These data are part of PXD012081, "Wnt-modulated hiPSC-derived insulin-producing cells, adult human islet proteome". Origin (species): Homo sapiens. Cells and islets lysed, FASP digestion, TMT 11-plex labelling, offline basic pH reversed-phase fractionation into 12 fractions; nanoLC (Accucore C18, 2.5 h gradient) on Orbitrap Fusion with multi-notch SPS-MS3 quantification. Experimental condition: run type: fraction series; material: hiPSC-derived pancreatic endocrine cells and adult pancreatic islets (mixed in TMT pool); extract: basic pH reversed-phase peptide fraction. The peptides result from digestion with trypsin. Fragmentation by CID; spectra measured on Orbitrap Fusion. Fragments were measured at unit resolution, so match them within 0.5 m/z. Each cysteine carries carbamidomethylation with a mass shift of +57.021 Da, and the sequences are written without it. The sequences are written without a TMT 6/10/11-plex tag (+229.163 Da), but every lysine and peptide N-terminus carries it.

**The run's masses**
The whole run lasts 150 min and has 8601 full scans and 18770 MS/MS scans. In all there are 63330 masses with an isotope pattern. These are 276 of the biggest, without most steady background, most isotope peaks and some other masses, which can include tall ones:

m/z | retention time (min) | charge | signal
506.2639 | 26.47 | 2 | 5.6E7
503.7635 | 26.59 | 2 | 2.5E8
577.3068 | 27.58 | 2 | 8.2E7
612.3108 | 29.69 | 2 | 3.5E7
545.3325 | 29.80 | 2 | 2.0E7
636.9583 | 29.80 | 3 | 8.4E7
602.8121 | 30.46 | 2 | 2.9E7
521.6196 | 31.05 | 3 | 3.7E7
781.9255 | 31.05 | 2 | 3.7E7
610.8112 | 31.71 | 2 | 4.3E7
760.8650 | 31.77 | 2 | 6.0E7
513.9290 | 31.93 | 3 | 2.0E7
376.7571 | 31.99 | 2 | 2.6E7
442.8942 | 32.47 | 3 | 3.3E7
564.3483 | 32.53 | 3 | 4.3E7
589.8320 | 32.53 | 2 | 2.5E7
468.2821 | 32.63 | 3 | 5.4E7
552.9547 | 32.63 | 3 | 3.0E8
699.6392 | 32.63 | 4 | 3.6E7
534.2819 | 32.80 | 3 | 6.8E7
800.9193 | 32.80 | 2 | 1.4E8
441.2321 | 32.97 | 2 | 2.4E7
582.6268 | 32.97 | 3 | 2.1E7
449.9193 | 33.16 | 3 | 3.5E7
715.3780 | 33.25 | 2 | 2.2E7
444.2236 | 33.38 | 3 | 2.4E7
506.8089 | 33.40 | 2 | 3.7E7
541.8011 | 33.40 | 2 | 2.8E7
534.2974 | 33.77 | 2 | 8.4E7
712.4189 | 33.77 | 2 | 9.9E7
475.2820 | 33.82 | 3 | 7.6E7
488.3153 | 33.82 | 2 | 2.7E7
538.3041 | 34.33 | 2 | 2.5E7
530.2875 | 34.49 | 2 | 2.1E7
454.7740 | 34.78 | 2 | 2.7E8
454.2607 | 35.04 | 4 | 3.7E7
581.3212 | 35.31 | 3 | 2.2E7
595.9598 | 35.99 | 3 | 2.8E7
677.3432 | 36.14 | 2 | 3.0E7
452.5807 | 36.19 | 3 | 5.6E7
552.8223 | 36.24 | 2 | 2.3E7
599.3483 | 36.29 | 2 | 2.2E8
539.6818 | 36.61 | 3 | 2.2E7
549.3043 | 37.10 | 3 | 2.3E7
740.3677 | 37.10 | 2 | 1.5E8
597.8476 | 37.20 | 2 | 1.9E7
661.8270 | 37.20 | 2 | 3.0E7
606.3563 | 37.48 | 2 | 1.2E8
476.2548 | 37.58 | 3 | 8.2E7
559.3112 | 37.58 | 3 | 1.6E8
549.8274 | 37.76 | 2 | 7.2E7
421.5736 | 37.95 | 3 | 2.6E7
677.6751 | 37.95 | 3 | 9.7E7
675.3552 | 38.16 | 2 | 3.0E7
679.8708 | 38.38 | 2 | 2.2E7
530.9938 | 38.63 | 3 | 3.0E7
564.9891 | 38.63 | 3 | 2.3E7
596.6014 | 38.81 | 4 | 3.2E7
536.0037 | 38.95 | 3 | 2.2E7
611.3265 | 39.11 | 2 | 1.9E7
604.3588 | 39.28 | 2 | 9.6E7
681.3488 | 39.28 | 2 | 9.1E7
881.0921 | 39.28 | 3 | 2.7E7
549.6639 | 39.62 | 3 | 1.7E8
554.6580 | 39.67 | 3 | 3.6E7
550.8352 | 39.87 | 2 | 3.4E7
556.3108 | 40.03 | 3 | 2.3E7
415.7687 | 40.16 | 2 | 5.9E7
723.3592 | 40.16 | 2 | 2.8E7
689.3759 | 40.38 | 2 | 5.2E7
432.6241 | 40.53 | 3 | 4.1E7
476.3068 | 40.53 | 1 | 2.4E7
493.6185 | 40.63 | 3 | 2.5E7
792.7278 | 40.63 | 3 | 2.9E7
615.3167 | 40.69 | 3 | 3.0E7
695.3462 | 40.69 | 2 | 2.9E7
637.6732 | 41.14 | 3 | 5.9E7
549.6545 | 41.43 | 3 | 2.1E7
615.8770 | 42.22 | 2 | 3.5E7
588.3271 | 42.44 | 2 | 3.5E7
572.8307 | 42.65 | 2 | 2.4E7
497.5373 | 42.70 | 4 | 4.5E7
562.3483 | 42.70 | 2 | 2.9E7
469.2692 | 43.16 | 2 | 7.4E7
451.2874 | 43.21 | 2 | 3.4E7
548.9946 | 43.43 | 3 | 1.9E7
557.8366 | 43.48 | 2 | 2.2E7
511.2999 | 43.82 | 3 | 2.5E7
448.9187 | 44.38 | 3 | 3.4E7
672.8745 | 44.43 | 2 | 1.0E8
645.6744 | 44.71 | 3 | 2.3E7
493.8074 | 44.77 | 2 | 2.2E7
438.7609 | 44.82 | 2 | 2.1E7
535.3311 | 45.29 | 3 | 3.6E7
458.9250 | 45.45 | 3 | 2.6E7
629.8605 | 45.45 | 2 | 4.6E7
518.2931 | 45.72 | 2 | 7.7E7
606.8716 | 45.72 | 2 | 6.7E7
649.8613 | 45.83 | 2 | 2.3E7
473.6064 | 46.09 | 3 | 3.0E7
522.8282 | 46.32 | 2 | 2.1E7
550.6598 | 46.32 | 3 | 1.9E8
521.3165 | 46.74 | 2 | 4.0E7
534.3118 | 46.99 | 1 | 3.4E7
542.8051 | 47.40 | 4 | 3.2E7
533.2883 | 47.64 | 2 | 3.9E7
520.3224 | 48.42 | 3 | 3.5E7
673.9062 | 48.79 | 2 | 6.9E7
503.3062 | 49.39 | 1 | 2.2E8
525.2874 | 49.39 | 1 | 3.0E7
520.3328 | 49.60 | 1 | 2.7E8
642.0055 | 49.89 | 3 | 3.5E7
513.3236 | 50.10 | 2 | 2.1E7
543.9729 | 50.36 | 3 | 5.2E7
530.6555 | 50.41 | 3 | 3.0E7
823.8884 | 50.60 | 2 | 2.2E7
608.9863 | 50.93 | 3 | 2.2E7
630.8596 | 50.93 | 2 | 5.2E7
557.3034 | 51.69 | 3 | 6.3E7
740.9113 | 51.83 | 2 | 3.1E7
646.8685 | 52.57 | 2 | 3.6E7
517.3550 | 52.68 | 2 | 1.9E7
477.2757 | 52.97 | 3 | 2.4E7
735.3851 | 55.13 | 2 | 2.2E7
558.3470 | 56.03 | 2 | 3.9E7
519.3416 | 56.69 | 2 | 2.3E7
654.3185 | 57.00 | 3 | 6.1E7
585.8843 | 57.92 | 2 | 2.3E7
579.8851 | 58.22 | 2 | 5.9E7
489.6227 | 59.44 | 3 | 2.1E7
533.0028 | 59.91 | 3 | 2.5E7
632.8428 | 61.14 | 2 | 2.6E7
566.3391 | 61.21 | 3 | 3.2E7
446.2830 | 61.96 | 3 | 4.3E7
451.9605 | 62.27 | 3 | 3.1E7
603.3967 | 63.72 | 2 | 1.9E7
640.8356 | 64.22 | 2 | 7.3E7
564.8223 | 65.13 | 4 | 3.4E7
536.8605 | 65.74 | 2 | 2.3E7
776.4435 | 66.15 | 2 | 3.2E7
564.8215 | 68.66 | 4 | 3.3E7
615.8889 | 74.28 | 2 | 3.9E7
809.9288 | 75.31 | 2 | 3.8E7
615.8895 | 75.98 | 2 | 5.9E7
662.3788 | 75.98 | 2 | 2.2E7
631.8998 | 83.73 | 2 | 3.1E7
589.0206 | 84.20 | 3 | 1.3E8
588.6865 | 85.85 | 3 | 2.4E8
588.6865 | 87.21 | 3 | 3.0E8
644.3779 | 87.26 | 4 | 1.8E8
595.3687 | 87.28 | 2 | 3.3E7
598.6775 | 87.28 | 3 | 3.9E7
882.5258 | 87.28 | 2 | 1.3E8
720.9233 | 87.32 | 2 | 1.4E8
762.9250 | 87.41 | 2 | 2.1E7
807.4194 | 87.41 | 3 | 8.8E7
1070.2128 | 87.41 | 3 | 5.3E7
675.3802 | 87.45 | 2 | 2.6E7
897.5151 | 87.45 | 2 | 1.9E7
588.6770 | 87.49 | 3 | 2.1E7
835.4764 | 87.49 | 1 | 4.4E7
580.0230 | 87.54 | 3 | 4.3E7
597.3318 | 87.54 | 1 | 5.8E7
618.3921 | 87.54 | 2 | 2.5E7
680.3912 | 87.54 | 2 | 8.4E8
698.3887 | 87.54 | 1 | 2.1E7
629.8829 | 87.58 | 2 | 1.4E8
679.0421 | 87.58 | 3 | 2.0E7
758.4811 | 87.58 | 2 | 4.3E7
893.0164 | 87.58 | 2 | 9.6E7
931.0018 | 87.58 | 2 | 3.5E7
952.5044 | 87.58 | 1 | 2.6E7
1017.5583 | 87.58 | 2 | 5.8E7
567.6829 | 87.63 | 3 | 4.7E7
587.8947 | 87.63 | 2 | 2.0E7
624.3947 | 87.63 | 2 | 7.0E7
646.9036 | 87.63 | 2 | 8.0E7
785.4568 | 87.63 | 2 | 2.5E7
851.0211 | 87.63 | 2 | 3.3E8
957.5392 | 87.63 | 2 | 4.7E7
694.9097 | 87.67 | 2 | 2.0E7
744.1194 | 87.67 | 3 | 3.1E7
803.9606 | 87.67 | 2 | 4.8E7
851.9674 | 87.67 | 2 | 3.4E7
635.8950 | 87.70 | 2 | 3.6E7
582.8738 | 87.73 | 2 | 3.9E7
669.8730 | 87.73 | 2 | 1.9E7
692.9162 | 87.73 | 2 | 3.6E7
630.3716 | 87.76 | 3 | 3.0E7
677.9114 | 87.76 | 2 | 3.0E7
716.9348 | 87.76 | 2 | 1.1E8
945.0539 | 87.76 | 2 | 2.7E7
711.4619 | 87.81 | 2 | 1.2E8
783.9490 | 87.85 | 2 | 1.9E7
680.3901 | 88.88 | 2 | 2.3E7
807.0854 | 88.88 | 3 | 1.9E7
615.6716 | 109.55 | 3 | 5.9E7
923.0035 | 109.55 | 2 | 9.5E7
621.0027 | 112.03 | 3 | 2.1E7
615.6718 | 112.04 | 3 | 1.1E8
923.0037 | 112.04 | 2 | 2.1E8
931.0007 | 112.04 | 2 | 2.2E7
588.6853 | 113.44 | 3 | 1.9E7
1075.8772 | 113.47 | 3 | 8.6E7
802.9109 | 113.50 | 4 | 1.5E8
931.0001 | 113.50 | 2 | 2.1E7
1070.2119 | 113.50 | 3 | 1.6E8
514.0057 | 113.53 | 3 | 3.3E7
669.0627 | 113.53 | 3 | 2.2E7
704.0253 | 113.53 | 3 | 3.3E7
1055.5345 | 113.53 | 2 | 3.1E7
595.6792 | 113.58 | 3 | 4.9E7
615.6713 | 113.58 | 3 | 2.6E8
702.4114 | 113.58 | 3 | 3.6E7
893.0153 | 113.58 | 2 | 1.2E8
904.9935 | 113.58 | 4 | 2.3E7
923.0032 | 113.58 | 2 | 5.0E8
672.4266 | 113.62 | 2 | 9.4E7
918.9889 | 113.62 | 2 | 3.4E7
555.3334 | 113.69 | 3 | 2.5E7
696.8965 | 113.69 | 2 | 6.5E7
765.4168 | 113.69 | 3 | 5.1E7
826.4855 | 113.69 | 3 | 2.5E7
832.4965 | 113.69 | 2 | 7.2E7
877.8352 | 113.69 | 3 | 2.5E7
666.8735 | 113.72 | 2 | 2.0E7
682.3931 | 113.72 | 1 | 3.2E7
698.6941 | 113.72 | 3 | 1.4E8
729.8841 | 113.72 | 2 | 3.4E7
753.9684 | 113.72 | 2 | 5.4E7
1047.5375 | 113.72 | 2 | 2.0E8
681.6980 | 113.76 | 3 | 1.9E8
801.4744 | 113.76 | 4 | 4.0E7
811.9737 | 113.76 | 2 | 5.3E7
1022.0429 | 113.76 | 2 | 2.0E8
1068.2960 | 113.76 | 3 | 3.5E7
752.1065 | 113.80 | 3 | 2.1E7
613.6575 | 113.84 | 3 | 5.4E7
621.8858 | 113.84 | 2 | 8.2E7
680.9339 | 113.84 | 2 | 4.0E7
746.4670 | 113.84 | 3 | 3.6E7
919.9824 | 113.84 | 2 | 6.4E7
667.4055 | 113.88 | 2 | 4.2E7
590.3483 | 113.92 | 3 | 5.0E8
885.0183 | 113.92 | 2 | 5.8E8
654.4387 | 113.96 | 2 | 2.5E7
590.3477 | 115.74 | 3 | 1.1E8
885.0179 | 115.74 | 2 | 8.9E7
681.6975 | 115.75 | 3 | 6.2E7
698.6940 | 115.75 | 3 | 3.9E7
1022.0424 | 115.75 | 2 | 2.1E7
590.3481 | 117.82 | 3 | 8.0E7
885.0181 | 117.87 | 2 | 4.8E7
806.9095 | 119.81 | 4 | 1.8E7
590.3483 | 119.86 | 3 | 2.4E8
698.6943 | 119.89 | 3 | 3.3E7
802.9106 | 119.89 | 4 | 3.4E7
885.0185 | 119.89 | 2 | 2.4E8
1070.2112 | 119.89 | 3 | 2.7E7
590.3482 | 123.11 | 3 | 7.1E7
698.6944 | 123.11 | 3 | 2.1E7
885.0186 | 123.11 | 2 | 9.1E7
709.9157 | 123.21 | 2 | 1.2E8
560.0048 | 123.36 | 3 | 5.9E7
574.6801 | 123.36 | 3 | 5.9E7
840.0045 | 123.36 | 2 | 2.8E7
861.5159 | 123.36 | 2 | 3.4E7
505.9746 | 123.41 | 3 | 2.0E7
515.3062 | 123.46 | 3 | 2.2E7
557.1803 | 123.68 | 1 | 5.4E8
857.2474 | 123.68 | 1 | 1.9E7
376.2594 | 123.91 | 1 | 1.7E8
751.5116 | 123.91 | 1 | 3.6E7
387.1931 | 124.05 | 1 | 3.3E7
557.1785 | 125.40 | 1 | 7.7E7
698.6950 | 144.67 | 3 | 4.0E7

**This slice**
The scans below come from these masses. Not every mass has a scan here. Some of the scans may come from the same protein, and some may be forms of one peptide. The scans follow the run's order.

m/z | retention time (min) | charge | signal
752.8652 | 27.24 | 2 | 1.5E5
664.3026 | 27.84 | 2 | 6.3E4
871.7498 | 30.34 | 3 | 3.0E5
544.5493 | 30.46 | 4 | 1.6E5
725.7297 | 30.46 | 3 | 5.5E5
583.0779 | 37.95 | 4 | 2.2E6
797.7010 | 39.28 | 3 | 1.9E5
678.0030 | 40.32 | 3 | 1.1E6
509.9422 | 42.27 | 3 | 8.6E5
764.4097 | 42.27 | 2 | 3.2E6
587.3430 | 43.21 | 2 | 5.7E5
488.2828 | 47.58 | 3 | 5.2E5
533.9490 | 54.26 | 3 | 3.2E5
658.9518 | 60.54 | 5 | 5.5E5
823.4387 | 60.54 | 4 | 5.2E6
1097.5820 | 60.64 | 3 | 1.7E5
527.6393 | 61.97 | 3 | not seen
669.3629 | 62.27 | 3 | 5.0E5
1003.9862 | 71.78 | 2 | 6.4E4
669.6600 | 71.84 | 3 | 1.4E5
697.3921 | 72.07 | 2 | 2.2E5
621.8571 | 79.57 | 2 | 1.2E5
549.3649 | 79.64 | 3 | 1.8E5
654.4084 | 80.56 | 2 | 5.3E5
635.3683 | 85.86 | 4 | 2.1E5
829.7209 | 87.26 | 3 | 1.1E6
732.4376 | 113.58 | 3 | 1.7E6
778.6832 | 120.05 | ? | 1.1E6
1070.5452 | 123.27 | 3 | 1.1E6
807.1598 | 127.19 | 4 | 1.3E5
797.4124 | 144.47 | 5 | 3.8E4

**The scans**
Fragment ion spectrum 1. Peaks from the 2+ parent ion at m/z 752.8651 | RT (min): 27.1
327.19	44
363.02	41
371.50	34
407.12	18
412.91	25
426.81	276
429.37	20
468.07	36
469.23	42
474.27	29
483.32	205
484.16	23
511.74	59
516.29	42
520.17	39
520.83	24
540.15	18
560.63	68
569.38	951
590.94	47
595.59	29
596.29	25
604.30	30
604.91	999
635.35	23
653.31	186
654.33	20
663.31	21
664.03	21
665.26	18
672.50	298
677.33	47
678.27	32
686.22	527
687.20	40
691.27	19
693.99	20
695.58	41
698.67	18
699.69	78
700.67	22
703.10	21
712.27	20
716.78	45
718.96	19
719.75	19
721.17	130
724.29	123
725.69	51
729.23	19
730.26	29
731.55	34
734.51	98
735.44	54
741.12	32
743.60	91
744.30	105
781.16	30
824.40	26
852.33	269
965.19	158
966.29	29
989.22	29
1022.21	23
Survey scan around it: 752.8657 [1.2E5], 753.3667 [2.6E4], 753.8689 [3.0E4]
Leading candidate: QASHAQLGDAYD
Est. probability: 99%
Source protein: Neurofilament medium polypeptide (NEFM, P07197)
Matched peaks: 426.81 (b6^2) | 483.32 (y4 or b7^2) | 516.29 (b3) | 540.15 (y5) | 569.38 (b9^2) | 604.91 (b10^2) | 653.31 (b4 or y6) | 686.22 (b11^2) | 724.29 (b5) | 743.60 (precursor-18^2) | 781.16 (y7) | 852.33 (y8 or b6)

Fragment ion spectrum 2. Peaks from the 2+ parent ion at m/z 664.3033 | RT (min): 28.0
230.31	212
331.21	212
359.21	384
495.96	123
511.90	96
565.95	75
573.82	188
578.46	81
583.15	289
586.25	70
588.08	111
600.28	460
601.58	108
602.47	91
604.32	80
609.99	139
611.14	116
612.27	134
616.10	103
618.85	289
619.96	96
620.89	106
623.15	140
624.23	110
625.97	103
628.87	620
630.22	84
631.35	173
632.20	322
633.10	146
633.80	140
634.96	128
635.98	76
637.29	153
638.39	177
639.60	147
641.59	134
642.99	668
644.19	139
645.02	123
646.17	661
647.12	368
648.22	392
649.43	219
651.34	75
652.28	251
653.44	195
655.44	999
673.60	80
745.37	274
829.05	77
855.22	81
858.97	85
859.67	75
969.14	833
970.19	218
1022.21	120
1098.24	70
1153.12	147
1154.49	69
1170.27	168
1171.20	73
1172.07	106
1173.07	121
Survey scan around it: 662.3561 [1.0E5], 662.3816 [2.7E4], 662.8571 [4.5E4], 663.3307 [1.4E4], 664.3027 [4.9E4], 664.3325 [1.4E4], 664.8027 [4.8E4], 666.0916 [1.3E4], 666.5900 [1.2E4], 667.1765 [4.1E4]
Leading candidate: EPCENYMR
Est. probability: 98%
Source protein: Cadherin EGF LAG seven-pass G-type receptor 2 (CELSR2, Q9HCU4)
Matched peaks: 331.21 (a1) | 359.21 (b1) | 565.95 (y4-17) | 583.15 (y4) | 588.08 (a3) | 616.10 (b3) | 655.44 (precursor-18^2) | 745.37 (b4) | 855.22 (y6-17) | 969.14 (y7) | 970.19 (y7+i) | 1022.21 (b6)

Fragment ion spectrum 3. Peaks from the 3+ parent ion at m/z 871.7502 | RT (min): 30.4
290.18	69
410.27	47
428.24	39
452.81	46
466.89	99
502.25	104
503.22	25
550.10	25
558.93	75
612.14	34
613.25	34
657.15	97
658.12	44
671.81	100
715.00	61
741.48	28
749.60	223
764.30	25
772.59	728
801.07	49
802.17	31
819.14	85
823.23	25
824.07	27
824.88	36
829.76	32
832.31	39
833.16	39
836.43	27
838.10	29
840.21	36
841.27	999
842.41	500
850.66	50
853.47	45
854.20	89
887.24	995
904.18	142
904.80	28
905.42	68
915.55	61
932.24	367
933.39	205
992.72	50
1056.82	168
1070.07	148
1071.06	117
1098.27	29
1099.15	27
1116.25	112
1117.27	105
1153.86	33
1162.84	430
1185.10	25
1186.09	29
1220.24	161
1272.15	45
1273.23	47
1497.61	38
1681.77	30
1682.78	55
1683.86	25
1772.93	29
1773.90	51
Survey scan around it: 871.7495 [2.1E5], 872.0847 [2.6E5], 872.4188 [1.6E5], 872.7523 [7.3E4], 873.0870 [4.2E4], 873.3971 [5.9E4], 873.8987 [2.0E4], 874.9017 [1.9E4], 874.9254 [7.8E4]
Leading candidate: RGSTTSIPSPQSDGGDPNQPDDR
Est. probability: 99%
Source protein: Nucleotidyltransferase MB21D2 (MB21D2, Q8IYB1)
Matched peaks: 410.27 (b6^2) | 466.89 (b7^2) | 502.25 (a3 or y4) | 612.14 (y5-18) | 671.81 (b11^2) | 749.60 (y14^2) | 772.59 (b13^2) | 819.14 (b6) | 823.23 (y7-18) | 824.07 (y7-17) | 841.27 (y7 or y16^2) | 887.24 (b16^2) | 904.18 (a7) | 932.24 (b7) | 933.39 (b7+i) | 1056.82 (b19^2) | 1070.07 (y10) | 1071.06 (y10+i) | 1098.27 (b9-18) | 1116.25 (b9) | 1162.84 (b21^2) | 1185.10 (y11) | 1220.24 (b22^2) | 1272.15 (y12)

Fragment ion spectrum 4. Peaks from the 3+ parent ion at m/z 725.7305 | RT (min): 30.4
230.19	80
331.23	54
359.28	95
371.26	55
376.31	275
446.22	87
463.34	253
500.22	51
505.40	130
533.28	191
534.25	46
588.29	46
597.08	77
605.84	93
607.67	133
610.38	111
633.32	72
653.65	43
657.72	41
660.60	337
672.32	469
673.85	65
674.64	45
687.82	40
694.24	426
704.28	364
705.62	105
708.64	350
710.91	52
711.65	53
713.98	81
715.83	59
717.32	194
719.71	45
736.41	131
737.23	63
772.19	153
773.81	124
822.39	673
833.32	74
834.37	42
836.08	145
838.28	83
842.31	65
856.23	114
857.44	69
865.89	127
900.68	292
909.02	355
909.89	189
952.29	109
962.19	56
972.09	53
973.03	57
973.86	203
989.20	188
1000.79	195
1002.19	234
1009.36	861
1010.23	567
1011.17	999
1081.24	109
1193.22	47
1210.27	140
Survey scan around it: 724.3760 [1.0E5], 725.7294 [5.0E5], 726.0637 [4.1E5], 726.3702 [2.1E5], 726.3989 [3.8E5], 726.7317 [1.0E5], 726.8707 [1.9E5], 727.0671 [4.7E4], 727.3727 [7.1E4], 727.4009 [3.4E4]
Leading candidate: ESSPPEKEEAQEK
Est. probability: 99%
Source protein: DnaJ homolog subfamily C member 16 (DNAJC16, Q9Y2G8)
Matched peaks: 331.23 (a1) | 359.28 (b1 or y1-17) | 376.31 (y1) | 446.22 (b2) | 505.40 (y2) | 533.28 (b3) | 534.25 (b3+i) | 607.67 (b7^2) | 633.32 (y3) | 660.60 (y7^2) | 672.32 (b8^2) | 704.28 (y4) | 736.41 (b9^2) | 772.19 (b10^2) | 773.81 (y9^2) | 822.39 (y10^2) | 833.32 (y5) | 834.37 (y5+i) | 836.08 (b11^2) | 856.23 (b6) | 865.89 (y11^2) | 900.68 (b12^2) | 909.02 (y12^2)

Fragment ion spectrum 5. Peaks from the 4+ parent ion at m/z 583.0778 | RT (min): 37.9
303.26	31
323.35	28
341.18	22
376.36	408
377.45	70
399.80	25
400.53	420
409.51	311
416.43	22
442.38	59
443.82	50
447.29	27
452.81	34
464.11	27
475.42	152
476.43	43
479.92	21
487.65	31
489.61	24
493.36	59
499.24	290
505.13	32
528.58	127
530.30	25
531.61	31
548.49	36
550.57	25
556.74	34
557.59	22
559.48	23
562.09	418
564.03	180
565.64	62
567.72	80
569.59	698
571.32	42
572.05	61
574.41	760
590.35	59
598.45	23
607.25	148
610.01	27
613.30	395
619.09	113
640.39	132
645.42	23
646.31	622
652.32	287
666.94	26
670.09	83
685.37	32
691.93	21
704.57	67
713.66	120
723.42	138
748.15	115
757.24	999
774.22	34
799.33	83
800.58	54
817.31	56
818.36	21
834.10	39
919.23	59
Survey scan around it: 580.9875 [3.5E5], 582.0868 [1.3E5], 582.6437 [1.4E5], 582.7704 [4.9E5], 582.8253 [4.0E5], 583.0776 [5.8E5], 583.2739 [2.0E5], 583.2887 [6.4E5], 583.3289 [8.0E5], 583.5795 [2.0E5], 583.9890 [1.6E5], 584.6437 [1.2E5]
Leading candidate: unassigned

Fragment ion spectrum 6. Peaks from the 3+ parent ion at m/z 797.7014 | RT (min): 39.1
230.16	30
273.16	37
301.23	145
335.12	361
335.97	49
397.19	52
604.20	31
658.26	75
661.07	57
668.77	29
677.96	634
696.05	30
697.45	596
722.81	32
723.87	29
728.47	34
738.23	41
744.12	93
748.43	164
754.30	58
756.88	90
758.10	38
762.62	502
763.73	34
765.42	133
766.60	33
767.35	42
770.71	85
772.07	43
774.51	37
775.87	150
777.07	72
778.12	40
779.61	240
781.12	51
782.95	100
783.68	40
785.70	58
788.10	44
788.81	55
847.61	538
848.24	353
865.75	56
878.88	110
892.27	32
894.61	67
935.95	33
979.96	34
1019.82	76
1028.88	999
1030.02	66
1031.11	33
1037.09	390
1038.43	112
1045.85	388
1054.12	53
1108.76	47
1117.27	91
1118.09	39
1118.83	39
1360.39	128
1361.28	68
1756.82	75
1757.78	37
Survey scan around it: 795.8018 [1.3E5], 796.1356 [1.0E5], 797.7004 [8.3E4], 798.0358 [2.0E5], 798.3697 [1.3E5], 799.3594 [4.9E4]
Leading candidate: APPSDGRESLDTGSMGPGDCR
Est. probability: 99%
Source protein: Protein KHNYN (KHNYN, O15037)
Matched peaks: 273.16 (a1) | 301.23 (b1) | 335.12 (y2) | 604.20 (y5) | 661.07 (y6) | 677.96 (b11^2) | 697.45 (b5) | 728.47 (b12^2) | 754.30 (b6) | 756.88 (b13^2) | 847.61 (y16^2) | 865.75 (b15^2) | 894.61 (b16^2) | 1028.88 (b19^2) | 1037.09 (y20-18^2 or y10) | 1045.85 (y20^2)

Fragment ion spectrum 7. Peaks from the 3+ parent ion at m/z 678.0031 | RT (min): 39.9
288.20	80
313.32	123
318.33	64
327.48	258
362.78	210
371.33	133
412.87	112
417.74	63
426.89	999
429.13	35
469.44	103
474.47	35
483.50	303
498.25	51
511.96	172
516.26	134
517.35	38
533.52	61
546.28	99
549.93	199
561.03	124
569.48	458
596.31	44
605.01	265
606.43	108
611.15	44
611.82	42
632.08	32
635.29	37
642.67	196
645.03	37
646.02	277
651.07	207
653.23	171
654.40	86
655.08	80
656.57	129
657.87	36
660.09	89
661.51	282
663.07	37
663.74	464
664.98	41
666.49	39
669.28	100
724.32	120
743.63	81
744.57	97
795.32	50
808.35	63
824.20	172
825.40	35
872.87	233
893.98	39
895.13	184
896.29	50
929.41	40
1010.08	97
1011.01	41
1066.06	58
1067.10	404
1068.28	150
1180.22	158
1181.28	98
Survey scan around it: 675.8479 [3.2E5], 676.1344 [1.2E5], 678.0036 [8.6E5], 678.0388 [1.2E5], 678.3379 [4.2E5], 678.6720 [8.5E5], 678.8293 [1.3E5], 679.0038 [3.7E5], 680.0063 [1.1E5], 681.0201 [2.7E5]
Relative to scan 1, the neutral mass is about 527.27 Da heavier. The peaks in common include scan 1's b3, b5, b6^2, b9^2 and b10^2. Moved by the same mass: that scan's y5 to 1067.10 (y9 here).
Leading candidate: QASHAQLGDAYDQ[+0.9840]EIR
Est. probability: 98%
Source protein: Neurofilament medium polypeptide (NEFM, P07197)
Matched peaks: 288.20 (y2) | 362.78 (b5^2) | 426.89 (b6^2) | 429.13 (b2) | 483.50 (b7^2) | 498.25 (b3-18) | 511.96 (b8^2) | 516.26 (b3) | 517.35 (b3+i) | 546.28 (y4) | 569.48 (b9^2) | 605.01 (b10^2) | 635.29 (b4-18) | 653.23 (b4) | 654.40 (b4+i) | 655.08 (y11^2) | 724.32 (b5) | 743.63 (b12^2) | 808.35 (b13^2) | 824.20 (y6) | 872.87 (b14^2) | 895.13 (y7) | 896.29 (y7+i) | 929.41 (b15^2) | 1067.10 (y9) | 1068.28 (y9+i) | 1180.22 (y10) | 1181.28 (y10+i)

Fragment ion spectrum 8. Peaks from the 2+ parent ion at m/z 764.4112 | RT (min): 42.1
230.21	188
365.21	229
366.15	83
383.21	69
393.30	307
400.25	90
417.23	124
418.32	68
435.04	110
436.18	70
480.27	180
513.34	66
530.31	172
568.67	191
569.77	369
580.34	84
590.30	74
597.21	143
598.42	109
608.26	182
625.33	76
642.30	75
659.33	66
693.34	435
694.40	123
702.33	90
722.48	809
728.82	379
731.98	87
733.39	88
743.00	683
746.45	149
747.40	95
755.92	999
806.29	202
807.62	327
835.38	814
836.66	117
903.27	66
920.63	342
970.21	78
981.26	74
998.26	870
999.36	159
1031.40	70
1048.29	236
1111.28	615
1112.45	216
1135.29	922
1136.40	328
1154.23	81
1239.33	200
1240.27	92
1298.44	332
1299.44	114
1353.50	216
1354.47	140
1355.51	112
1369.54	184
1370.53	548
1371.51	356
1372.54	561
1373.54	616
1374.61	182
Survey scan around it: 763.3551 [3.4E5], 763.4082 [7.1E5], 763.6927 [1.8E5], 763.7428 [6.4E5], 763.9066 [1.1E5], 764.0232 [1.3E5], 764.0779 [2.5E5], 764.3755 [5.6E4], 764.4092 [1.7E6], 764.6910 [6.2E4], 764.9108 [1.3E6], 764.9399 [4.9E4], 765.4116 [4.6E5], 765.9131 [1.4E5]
Leading candidate: YSQNIYIQNR
Est. probability: 99%
Source protein: Plakophilin-2 (PKP2, Q99959)
Matched peaks: 365.21 (a1) | 393.30 (b1) | 417.23 (y3) | 480.27 (b2) | 530.31 (y4) | 580.34 (a3) | 590.30 (b3-18) | 608.26 (b3) | 693.34 (y5) | 694.40 (y5+i) | 722.48 (b4) | 806.29 (y6) | 835.38 (b5) | 903.27 (y7-17) | 920.63 (y7) | 970.21 (a6) | 981.26 (b6-17) | 998.26 (b6) | 999.36 (b6+i) | 1031.40 (y8-17) | 1048.29 (y8) | 1111.28 (b7) | 1112.45 (b7+i) | 1135.29 (y9) | 1136.40 (y9+i) | 1239.33 (b8) | 1240.27 (b8+i) | 1353.50 (b9) | 1354.47 (b9+i)

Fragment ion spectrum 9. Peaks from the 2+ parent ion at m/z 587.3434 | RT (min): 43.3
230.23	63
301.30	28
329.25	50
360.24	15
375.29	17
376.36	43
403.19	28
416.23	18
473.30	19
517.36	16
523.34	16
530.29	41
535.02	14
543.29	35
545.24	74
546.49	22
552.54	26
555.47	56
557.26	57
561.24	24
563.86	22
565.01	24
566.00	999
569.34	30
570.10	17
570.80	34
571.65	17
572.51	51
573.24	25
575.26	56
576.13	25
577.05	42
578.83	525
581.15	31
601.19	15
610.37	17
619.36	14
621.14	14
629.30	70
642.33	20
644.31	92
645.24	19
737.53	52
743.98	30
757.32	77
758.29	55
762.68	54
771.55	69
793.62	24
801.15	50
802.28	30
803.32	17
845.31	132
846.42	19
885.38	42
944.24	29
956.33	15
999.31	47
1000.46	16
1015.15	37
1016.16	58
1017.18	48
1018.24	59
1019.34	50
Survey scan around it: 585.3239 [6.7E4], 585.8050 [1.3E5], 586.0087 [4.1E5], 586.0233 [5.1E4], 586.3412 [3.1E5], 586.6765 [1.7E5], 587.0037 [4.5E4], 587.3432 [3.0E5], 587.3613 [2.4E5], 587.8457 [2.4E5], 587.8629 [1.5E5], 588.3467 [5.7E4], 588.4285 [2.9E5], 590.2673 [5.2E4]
Leading candidate: VSEVLQNR
Est. probability: 99%
Source protein: Ectonucleoside triphosphate diphosphohydrolase 6 (ENTPD6, O75354)
Matched peaks: 329.25 (b1) | 530.29 (y4) | 545.24 (b3) | 629.30 (y5) | 644.31 (b4) | 645.24 (b4+i) | 757.32 (b5) | 845.31 (y7) | 846.42 (y7+i) | 885.38 (b6)

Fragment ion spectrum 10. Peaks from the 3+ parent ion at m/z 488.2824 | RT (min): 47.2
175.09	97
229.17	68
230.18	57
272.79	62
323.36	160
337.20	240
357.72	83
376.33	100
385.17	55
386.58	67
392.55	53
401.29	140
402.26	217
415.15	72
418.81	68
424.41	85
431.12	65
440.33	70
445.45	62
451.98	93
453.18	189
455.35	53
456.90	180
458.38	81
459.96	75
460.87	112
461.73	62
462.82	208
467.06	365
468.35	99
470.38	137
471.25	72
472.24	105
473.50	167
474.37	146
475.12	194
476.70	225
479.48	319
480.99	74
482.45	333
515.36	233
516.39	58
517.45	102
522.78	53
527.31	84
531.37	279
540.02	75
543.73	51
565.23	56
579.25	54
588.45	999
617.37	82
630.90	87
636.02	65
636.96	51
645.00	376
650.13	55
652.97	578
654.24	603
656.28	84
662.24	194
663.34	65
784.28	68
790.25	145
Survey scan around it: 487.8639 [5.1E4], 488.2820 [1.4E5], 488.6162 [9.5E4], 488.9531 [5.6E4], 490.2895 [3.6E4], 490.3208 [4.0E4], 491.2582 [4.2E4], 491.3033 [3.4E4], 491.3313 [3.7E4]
Leading candidate: ARSEQFINLR
Est. probability: 99%
Source protein: Calpain-1 catalytic subunit (CAPN1, P07384)
Matched peaks: 175.09 (y1) | 229.17 (b2^2) | 337.20 (b4^2) | 385.17 (y3-17) | 401.29 (b5^2) | 402.26 (y3) | 475.12 (b6^2) | 482.45 (precursor-18^3) | 515.36 (y4) | 516.39 (y4+i) | 531.37 (b7^2) | 588.45 (b8^2) | 645.00 (b9^2) | 656.28 (b4-17) | 662.24 (y5) | 663.34 (y5+i) | 790.25 (y6)

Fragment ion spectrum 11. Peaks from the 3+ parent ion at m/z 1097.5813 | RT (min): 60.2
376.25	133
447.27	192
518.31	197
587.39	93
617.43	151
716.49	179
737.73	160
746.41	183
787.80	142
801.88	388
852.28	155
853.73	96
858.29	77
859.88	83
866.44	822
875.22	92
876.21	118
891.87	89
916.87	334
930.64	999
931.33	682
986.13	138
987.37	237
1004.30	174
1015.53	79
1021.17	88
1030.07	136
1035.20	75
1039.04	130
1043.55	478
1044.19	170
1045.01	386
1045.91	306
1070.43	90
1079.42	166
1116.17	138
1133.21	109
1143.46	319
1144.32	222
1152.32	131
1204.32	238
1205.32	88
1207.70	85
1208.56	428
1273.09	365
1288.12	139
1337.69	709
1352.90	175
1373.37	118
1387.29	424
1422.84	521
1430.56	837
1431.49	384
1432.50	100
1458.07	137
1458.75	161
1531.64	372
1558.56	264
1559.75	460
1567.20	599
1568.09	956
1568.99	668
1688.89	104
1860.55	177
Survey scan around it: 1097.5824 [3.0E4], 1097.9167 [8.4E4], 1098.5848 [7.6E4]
Leading candidate: KEAAEEKEEEPEAEEEEVAAK
Est. probability: 99%
Source protein: Neurofilament medium polypeptide (NEFM, P07197)
Matched peaks: 376.25 (y1) | 447.27 (y2) | 518.31 (y3) | 587.39 (b1) | 617.43 (y4) | 737.73 (b7^2) | 746.41 (y5) | 801.88 (b8^2) | 866.44 (b9^2) | 875.22 (y6) | 930.64 (b10^2) | 987.37 (b5 or y7-17) | 1004.30 (y7) | 1035.20 (b12-18^2) | 1044.19 (b12^2) | 1070.43 (b13-18^2) | 1133.21 (y8) | 1152.32 (y16^2) | 1204.32 (y9) | 1205.32 (y9+i) | 1208.56 (b15^2) | 1273.09 (b16^2) | 1288.12 (y19^2) | 1337.69 (b17^2) | 1352.90 (y20^2) | 1387.29 (b18^2) | 1422.84 (b19^2) | 1430.56 (y11) | 1431.49 (y11+i) | 1458.07 (b20^2) | 1559.75 (y12) | 1688.89 (y13)

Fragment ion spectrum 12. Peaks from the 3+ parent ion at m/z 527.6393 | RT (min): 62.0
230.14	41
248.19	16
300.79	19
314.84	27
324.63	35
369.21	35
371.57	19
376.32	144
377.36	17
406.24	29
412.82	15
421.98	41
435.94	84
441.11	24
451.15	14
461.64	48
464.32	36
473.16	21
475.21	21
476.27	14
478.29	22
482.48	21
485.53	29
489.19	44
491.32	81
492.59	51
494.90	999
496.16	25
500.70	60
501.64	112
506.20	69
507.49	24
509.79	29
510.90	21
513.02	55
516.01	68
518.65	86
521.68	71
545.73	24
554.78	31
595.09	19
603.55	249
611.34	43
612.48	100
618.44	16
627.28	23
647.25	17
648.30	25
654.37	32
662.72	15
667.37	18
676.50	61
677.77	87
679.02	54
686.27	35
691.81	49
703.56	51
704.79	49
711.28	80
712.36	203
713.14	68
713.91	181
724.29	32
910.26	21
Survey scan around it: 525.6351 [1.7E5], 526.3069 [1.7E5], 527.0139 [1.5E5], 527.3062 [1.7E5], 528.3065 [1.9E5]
Leading candidate: LRELEGYDK
Est. probability: 99%
Source protein: Leucine-rich repeat-containing protein 57 (LRRC57, Q8N9N7)
Matched peaks: 376.32 (y1) | 377.36 (y1+i) | 435.94 (b5^2) | 464.32 (b6^2) | 491.32 (y2) | 603.55 (b8^2) | 654.37 (y3) | 711.28 (y4)

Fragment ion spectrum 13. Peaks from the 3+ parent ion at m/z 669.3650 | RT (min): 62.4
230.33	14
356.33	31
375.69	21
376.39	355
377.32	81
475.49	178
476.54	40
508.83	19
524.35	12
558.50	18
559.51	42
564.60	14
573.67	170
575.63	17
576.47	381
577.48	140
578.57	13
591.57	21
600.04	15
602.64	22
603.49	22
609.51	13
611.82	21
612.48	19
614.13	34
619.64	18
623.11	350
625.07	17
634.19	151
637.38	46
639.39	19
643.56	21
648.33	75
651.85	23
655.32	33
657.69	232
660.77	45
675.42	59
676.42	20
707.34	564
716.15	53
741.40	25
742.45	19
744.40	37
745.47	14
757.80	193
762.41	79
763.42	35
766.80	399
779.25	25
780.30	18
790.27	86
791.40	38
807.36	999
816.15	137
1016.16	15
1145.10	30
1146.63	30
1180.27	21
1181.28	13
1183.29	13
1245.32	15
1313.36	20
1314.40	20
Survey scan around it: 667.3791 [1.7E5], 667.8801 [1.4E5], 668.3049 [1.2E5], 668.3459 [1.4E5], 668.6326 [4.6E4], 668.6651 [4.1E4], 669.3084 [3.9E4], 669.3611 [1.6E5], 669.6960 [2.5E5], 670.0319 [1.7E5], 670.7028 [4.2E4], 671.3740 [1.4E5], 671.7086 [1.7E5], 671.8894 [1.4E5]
Leading candidate: SETQDPEEVSVTVK
Est. probability: 90%
Source protein: Clathrin heavy chain 1 (CLTC, Q00610)
Matched peaks: 376.39 (y1) | 377.32 (y1+i) | 475.49 (y2) | 476.54 (y2+i) | 559.51 (y3-17) | 573.67 (b8^2) | 576.47 (y3) | 577.48 (y3+i) | 623.11 (b9^2) | 716.15 (b11^2) | 744.40 (y5-18) | 745.47 (y5-18+i) | 766.80 (b12^2) | 790.27 (b5) | 791.40 (b5+i) | 807.36 (b13-18^2) | 816.15 (b13^2)

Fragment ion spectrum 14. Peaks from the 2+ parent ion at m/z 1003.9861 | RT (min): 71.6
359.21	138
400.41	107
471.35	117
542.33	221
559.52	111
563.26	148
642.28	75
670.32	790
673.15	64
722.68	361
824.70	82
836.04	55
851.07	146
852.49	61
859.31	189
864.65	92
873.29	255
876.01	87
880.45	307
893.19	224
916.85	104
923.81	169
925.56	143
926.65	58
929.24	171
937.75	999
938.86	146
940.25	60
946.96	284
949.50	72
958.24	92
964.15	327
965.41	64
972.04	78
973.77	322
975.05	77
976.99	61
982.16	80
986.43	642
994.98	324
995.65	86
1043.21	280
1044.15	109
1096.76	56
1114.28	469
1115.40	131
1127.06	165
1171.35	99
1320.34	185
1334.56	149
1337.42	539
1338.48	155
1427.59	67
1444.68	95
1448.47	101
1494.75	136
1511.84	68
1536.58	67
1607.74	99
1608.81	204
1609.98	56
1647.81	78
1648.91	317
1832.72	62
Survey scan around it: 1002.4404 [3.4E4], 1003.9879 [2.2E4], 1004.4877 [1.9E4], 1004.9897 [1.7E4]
Leading candidate: GIAAQPLYAGYCNHEN
Est. probability: 99%
Source protein: Beta-hexosaminidase subunit beta (HEXB, P07686)
Matched peaks: 400.41 (b2) | 471.35 (b3) | 542.33 (b4) | 642.28 (a5) | 670.32 (b5) | 673.15 (y5) | 836.04 (y6) | 852.49 (a7) | 873.29 (b14^2) | 880.45 (b7) | 893.19 (y7) | 937.75 (b15^2) | 964.15 (y8) | 994.98 (precursor-18^2) | 1096.76 (b9-18) | 1114.28 (b9) | 1115.40 (b9+i) | 1127.06 (y9) | 1171.35 (b10) | 1320.34 (y11-17) | 1334.56 (b11) | 1337.42 (y11) | 1338.48 (y11+i) | 1448.47 (y12-17) | 1494.75 (b12) | 1536.58 (y13) | 1607.74 (y14) | 1608.81 (b13) | 1609.98 (b13+i)

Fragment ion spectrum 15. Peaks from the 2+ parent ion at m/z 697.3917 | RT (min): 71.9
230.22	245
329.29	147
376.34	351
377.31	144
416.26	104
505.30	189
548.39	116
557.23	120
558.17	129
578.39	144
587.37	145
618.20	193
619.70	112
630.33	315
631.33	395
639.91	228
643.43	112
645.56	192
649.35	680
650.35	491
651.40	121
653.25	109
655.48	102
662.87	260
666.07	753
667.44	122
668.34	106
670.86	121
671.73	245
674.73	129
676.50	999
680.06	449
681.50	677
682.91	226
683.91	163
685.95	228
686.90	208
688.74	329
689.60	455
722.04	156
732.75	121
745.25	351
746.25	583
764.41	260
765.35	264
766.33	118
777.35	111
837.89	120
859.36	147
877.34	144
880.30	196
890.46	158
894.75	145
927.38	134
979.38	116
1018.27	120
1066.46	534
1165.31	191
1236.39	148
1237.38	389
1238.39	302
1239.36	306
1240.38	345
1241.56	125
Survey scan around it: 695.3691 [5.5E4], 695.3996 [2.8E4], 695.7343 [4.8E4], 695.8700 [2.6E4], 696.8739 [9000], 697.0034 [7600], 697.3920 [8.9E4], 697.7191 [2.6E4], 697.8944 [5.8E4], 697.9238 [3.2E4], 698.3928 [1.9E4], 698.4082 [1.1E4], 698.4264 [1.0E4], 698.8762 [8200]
Leading candidate: VSVDDLCK
Est. probability: 98%
Source protein: Serine/threonine-protein kinase SMG1 (SMG1, Q96Q15)
Matched peaks: 329.29 (b1) | 376.34 (y1) | 416.26 (b2) | 630.33 (b4) | 631.33 (y3-18) | 649.35 (y3) | 688.74 (precursor-18^2) | 745.25 (b5) | 764.41 (y4)

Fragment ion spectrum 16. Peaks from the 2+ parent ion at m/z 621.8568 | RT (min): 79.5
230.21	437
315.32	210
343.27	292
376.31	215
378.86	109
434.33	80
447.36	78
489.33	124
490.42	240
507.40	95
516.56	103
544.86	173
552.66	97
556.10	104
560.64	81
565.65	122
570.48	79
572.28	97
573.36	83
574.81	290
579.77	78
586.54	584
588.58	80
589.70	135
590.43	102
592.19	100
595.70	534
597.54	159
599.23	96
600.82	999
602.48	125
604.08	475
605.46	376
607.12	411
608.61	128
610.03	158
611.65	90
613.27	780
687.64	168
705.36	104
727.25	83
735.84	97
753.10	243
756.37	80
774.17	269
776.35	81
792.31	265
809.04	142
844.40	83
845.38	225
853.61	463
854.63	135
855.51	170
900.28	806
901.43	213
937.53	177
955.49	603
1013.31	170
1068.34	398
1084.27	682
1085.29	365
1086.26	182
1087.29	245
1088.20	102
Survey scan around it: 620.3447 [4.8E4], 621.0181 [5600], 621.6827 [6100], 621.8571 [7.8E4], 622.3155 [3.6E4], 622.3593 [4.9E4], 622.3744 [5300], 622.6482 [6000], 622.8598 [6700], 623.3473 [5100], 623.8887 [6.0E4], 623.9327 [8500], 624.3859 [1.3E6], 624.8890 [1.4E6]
Leading candidate: IFQSSYIR
Est. probability: 98%
Source protein: von Willebrand factor A domain-containing protein 5B2 (VWA5B2, Q8N398)
Matched peaks: 315.32 (a1) | 343.27 (b1) | 434.33 (y3-17) | 490.42 (b2) | 590.43 (a3) | 705.36 (b4) | 753.10 (y6) | 792.31 (b5) | 900.28 (y7) | 901.43 (y7+i) | 937.53 (b6-18) | 955.49 (b6) | 1068.34 (b7)

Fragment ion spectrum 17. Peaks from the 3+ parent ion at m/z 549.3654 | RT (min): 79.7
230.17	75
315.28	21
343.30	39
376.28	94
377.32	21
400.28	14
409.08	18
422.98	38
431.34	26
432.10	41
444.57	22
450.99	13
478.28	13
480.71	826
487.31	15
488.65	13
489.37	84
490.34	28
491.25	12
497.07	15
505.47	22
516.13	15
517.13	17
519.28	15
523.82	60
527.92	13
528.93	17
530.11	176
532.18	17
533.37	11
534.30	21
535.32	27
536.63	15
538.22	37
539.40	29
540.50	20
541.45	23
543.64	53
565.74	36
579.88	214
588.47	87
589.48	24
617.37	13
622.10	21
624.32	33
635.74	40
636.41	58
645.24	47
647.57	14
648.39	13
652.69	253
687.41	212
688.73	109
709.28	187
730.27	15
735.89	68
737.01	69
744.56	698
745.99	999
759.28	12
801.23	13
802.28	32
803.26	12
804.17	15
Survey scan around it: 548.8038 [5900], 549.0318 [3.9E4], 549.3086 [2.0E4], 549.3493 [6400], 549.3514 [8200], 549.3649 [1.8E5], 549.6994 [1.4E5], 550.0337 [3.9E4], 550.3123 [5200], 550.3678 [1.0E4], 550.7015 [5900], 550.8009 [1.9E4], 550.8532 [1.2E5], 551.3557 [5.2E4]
Leading candidate: LGSKDVVIK
Est. probability: 99%
Source protein: Succinate--CoA ligase [ADP-forming] subunit beta, mitochondrial (SUCLA2, Q9P2R7)
Matched peaks: 315.28 (a1) | 343.30 (b1) | 376.28 (y1) | 377.32 (y1+i) | 422.98 (b4^2) | 480.71 (b5^2) | 489.37 (y2) | 490.34 (y2+i) | 530.11 (b6^2) | 588.47 (y3) | 589.48 (y3+i) | 652.69 (y8^2) | 687.41 (y4)

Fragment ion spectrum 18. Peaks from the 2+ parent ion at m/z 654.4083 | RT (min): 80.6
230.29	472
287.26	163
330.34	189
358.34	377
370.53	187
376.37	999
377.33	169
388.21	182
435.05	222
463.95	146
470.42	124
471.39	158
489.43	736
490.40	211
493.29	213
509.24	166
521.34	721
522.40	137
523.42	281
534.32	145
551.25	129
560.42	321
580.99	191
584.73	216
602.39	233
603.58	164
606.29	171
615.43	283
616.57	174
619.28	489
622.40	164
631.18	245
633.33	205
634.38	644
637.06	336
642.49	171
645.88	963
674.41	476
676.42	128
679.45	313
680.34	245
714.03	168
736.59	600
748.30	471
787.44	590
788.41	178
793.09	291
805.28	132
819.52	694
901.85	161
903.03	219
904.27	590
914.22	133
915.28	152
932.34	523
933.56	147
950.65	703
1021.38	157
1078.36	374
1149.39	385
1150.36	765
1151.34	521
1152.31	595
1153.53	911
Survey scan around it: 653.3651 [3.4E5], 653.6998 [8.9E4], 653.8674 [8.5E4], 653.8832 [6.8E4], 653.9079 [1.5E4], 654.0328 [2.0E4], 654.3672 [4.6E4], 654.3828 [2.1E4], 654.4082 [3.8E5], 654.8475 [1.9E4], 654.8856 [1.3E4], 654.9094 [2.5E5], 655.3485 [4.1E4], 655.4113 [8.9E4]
Leading candidate: GAYLNALK
Est. probability: 70%
Could also be: QYINAIK 30%
The fragments do not clearly separate these candidates.
Source protein: Ubiquitin carboxyl-terminal hydrolase 9X (USP9X, Q93008) (or a close relative), if the peptide is right
Matched peaks, assuming the first: 287.26 (b1) | 330.34 (a2) | 358.34 (b2) | 376.37 (y1) | 377.33 (y1+i) | 471.39 (y2-18) | 489.43 (y2) | 490.40 (y2+i) | 493.29 (a3) | 521.34 (b3) | 522.40 (b3+i) | 560.42 (y3) | 634.38 (b4) | 674.41 (y4) | 748.30 (b5) | 787.44 (y5) | 788.41 (y5+i) | 819.52 (b6) | 950.65 (y6)

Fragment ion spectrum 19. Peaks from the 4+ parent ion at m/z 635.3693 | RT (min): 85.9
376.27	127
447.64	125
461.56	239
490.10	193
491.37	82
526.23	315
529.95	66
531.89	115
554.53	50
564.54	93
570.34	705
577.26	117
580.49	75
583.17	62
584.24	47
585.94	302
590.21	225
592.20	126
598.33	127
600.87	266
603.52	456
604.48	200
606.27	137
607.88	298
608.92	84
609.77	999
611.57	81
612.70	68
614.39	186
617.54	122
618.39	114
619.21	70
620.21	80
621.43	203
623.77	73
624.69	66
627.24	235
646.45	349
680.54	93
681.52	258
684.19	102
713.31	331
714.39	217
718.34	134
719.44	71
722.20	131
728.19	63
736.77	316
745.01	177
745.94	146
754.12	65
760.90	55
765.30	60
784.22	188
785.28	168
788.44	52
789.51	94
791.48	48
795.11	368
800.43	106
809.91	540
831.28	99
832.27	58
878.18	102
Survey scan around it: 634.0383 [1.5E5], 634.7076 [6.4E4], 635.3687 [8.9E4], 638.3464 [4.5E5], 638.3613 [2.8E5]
Leading candidate: QLIEAHEQGKDIDLNK
Est. probability: 99%
Source protein: Elongator complex protein 3 (ELP3, Q9H9T3)
Matched peaks: 376.27 (y1) | 490.10 (y2) | 585.94 (y11^3) | 603.52 (y3 or y12-18^3) | 713.31 (b4) | 718.34 (y4) | 719.44 (y4+i) | 745.01 (y9^2) | 784.22 (b5) | 809.91 (y10^2) | 831.28 (y5) | 832.27 (y5+i) | 878.18 (y11^2)

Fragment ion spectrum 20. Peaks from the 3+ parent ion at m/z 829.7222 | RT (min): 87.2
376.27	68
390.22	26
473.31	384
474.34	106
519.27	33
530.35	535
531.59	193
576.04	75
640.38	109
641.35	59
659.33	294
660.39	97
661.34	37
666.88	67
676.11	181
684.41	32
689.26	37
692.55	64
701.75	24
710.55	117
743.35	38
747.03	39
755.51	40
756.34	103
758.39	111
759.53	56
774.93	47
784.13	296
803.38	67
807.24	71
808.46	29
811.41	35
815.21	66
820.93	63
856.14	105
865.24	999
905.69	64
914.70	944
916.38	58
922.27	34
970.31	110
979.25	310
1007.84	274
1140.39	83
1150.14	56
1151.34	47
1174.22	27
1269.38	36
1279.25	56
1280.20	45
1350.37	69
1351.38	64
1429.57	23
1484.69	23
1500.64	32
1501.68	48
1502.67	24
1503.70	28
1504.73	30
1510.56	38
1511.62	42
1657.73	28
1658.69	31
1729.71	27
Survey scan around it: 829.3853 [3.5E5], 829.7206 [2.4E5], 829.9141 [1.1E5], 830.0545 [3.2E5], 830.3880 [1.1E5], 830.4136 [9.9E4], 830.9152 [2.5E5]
Leading candidate: SFDAYYCSGACQFPMPK
Est. probability: 90%
Source protein: Bone morphogenetic protein 3 (BMP3, P12645)
Matched peaks: 376.27 (y1) | 473.31 (y2) | 474.34 (y2+i) | 676.11 (b10^2 or y10^2) | 684.41 (y4-17) | 756.34 (y11^2 or b11^2) | 811.41 (b12-18^2) | 1007.84 (b15^2) | 1657.73 (y12-17) | 1658.69 (y12-17+i)

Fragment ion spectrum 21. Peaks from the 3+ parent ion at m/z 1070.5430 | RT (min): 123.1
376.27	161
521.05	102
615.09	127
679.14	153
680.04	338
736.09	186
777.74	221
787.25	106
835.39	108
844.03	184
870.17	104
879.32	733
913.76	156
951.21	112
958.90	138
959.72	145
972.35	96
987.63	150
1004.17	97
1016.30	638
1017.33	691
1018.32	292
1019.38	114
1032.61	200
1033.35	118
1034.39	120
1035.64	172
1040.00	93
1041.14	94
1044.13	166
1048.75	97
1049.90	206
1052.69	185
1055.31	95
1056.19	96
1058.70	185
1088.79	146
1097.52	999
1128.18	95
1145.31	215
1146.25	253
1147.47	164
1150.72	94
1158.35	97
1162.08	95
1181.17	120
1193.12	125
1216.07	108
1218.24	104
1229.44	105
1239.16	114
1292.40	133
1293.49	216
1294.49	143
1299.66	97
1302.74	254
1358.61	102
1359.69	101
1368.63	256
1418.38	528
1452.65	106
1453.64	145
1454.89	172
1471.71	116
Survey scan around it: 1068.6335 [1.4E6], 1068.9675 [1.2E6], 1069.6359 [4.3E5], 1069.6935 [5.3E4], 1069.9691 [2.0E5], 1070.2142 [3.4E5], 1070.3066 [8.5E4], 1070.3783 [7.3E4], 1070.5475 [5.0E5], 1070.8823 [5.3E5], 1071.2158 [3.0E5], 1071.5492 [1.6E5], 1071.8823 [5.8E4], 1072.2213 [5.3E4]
Leading candidate: AYHEQ[+0.9840]LSVAEITNACFEPANQMVK
Est. probability: 85%
Source protein: Tubulin alpha-1B chain (TUBA1B, P68363) (or a close relative)
Matched peaks: 615.09 (b9^2) | 680.04 (b10^2) | 736.09 (b11^2) | 777.74 (b12-18^2) | 844.03 (b13^2) | 870.17 (y13^2 or b14-18^2) | 879.32 (b14^2) | 959.72 (b15^2) | 972.35 (b6) | 1016.30 (y7) | 1017.33 (y16-18^2) | 1097.52 (b17^2) | 1145.31 (y8) | 1146.25 (b18^2) | 1158.35 (b8) | 1229.44 (b9) | 1292.40 (y9) | 1293.49 (b21-18^2) | 1302.74 (b21^2) | 1358.61 (b10) | 1359.69 (b10+i) | 1452.65 (y10) | 1453.64 (b11-18) | 1454.89 (y23^2) | 1471.71 (b11)

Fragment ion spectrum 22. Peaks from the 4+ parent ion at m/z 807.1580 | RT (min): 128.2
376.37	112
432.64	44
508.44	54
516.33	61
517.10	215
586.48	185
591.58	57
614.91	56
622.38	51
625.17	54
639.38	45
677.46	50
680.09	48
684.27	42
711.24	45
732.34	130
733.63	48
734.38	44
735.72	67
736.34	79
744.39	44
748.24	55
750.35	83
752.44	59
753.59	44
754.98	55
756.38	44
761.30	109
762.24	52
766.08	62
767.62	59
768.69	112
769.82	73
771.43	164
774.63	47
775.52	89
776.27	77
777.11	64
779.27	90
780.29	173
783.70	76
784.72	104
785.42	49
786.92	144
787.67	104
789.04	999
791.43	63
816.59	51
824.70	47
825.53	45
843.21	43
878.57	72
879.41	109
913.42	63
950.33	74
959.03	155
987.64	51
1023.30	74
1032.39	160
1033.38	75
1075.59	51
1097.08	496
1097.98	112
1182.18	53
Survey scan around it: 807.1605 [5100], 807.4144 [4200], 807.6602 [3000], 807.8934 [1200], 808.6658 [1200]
Leading candidate: AYHEQLSVAEITNACFEPANQM[+15.9949]VK as its M+1 isotope
Est. probability: 80%
Source protein: Tubulin alpha-1B chain (TUBA1B, P68363) (or a close relative), if the peptide is right
Matched peaks: 376.37 (y1) | 517.10 (y7^2) | 622.38 (y3) | 732.34 (y4-18) | 750.35 (y4) | 879.41 (b14^2) | 959.03 (b15^2) | 1032.39 (y7 or b16^2) | 1097.08 (b17^2)

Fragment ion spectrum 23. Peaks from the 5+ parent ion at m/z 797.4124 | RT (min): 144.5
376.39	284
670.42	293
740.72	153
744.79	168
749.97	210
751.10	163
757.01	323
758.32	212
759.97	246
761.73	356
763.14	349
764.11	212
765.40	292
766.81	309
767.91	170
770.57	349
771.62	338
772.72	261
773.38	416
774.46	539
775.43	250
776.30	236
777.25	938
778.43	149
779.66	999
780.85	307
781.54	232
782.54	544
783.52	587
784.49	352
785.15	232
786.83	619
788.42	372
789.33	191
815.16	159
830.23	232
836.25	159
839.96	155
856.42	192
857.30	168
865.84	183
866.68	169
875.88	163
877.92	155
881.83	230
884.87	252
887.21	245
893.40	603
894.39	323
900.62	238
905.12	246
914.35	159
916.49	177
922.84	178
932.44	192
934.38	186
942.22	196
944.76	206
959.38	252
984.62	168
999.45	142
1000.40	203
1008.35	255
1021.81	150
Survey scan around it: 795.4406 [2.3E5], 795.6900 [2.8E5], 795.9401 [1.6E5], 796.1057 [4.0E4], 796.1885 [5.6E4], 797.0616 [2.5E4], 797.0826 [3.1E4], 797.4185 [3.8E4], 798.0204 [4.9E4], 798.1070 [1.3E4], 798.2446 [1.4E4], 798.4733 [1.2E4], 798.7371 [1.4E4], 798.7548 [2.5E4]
Leading candidate: no peptide assigned

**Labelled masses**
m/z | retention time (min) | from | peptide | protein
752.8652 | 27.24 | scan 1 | QASHAQLGDAYD | NEFM
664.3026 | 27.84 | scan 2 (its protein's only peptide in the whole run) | EPCENYMR | CELSR2 (rests on one peptide)
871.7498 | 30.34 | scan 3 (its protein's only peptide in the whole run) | RGSTTSIPSPQSDGGDPNQPDDR | MB21D2 (rests on one peptide)
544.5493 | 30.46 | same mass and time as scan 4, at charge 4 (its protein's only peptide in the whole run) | ESSPPEKEEAQEK | DNAJC16 (rests on one peptide)
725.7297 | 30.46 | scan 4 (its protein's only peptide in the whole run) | ESSPPEKEEAQEK | DNAJC16 (rests on one peptide)
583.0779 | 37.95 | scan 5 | unknown | -
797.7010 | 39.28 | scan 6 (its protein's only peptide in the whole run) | APPSDGRESLDTGSMGPGDCR | KHNYN (rests on one peptide)
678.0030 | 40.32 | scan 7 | QASHAQLGDAYDQ[+0.9840]EIR | NEFM
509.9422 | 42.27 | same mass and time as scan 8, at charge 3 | YSQNIYIQNR | PKP2
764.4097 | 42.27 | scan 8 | YSQNIYIQNR | PKP2
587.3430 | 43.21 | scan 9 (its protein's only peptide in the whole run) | VSEVLQNR | ENTPD6 (rests on one peptide)
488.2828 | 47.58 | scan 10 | ARSEQFINLR | CAPN1
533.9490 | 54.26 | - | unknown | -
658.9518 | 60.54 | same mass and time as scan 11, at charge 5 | KEAAEEKEEEPEAEEEEVAAK | NEFM
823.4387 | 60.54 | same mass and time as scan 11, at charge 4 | KEAAEEKEEEPEAEEEEVAAK | NEFM
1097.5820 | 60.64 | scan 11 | KEAAEEKEEEPEAEEEEVAAK | NEFM
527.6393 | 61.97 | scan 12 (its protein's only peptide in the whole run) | LRELEGYDK | LRRC57 (rests on one peptide)
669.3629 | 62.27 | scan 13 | SETQDPEEVSVTVK | CLTC
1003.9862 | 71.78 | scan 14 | GIAAQPLYAGYCNHEN | HEXB
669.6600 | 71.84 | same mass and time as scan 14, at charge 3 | GIAAQPLYAGYCNHEN | HEXB
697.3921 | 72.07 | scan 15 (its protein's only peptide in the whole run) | VSVDDLCK | SMG1 (rests on one peptide)
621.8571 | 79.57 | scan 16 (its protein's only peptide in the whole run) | IFQSSYIR | VWA5B2 (rests on one peptide)
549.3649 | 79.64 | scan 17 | LGSKDVVIK | SUCLA2
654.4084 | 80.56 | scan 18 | GAYLNALK (uncertain) | USP9X (or a close relative), if the peptide is right
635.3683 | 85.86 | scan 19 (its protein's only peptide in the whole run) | QLIEAHEQGKDIDLNK | ELP3 (rests on one peptide)
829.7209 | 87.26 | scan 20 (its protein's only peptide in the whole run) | SFDAYYCSGACQFPMPK | BMP3 (rests on one peptide)
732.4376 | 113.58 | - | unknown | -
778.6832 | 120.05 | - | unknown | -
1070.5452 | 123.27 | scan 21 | AYHEQ[+0.9840]LSVAEITNACFEPANQMVK | TUBA1B (or a close relative)
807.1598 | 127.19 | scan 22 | AYHEQLSVAEITNACFEPANQM[+15.9949]VK as its M+1 isotope (uncertain) | TUBA1B (or a close relative), if the peptide is right
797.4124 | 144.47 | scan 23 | unknown | -

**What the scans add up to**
- Scans 1, 7 and 11: 3 peptides of Neurofilament medium polypeptide (NEFM, P07197). These scans cover residues 140-155 and 489-509 of its 916 residues.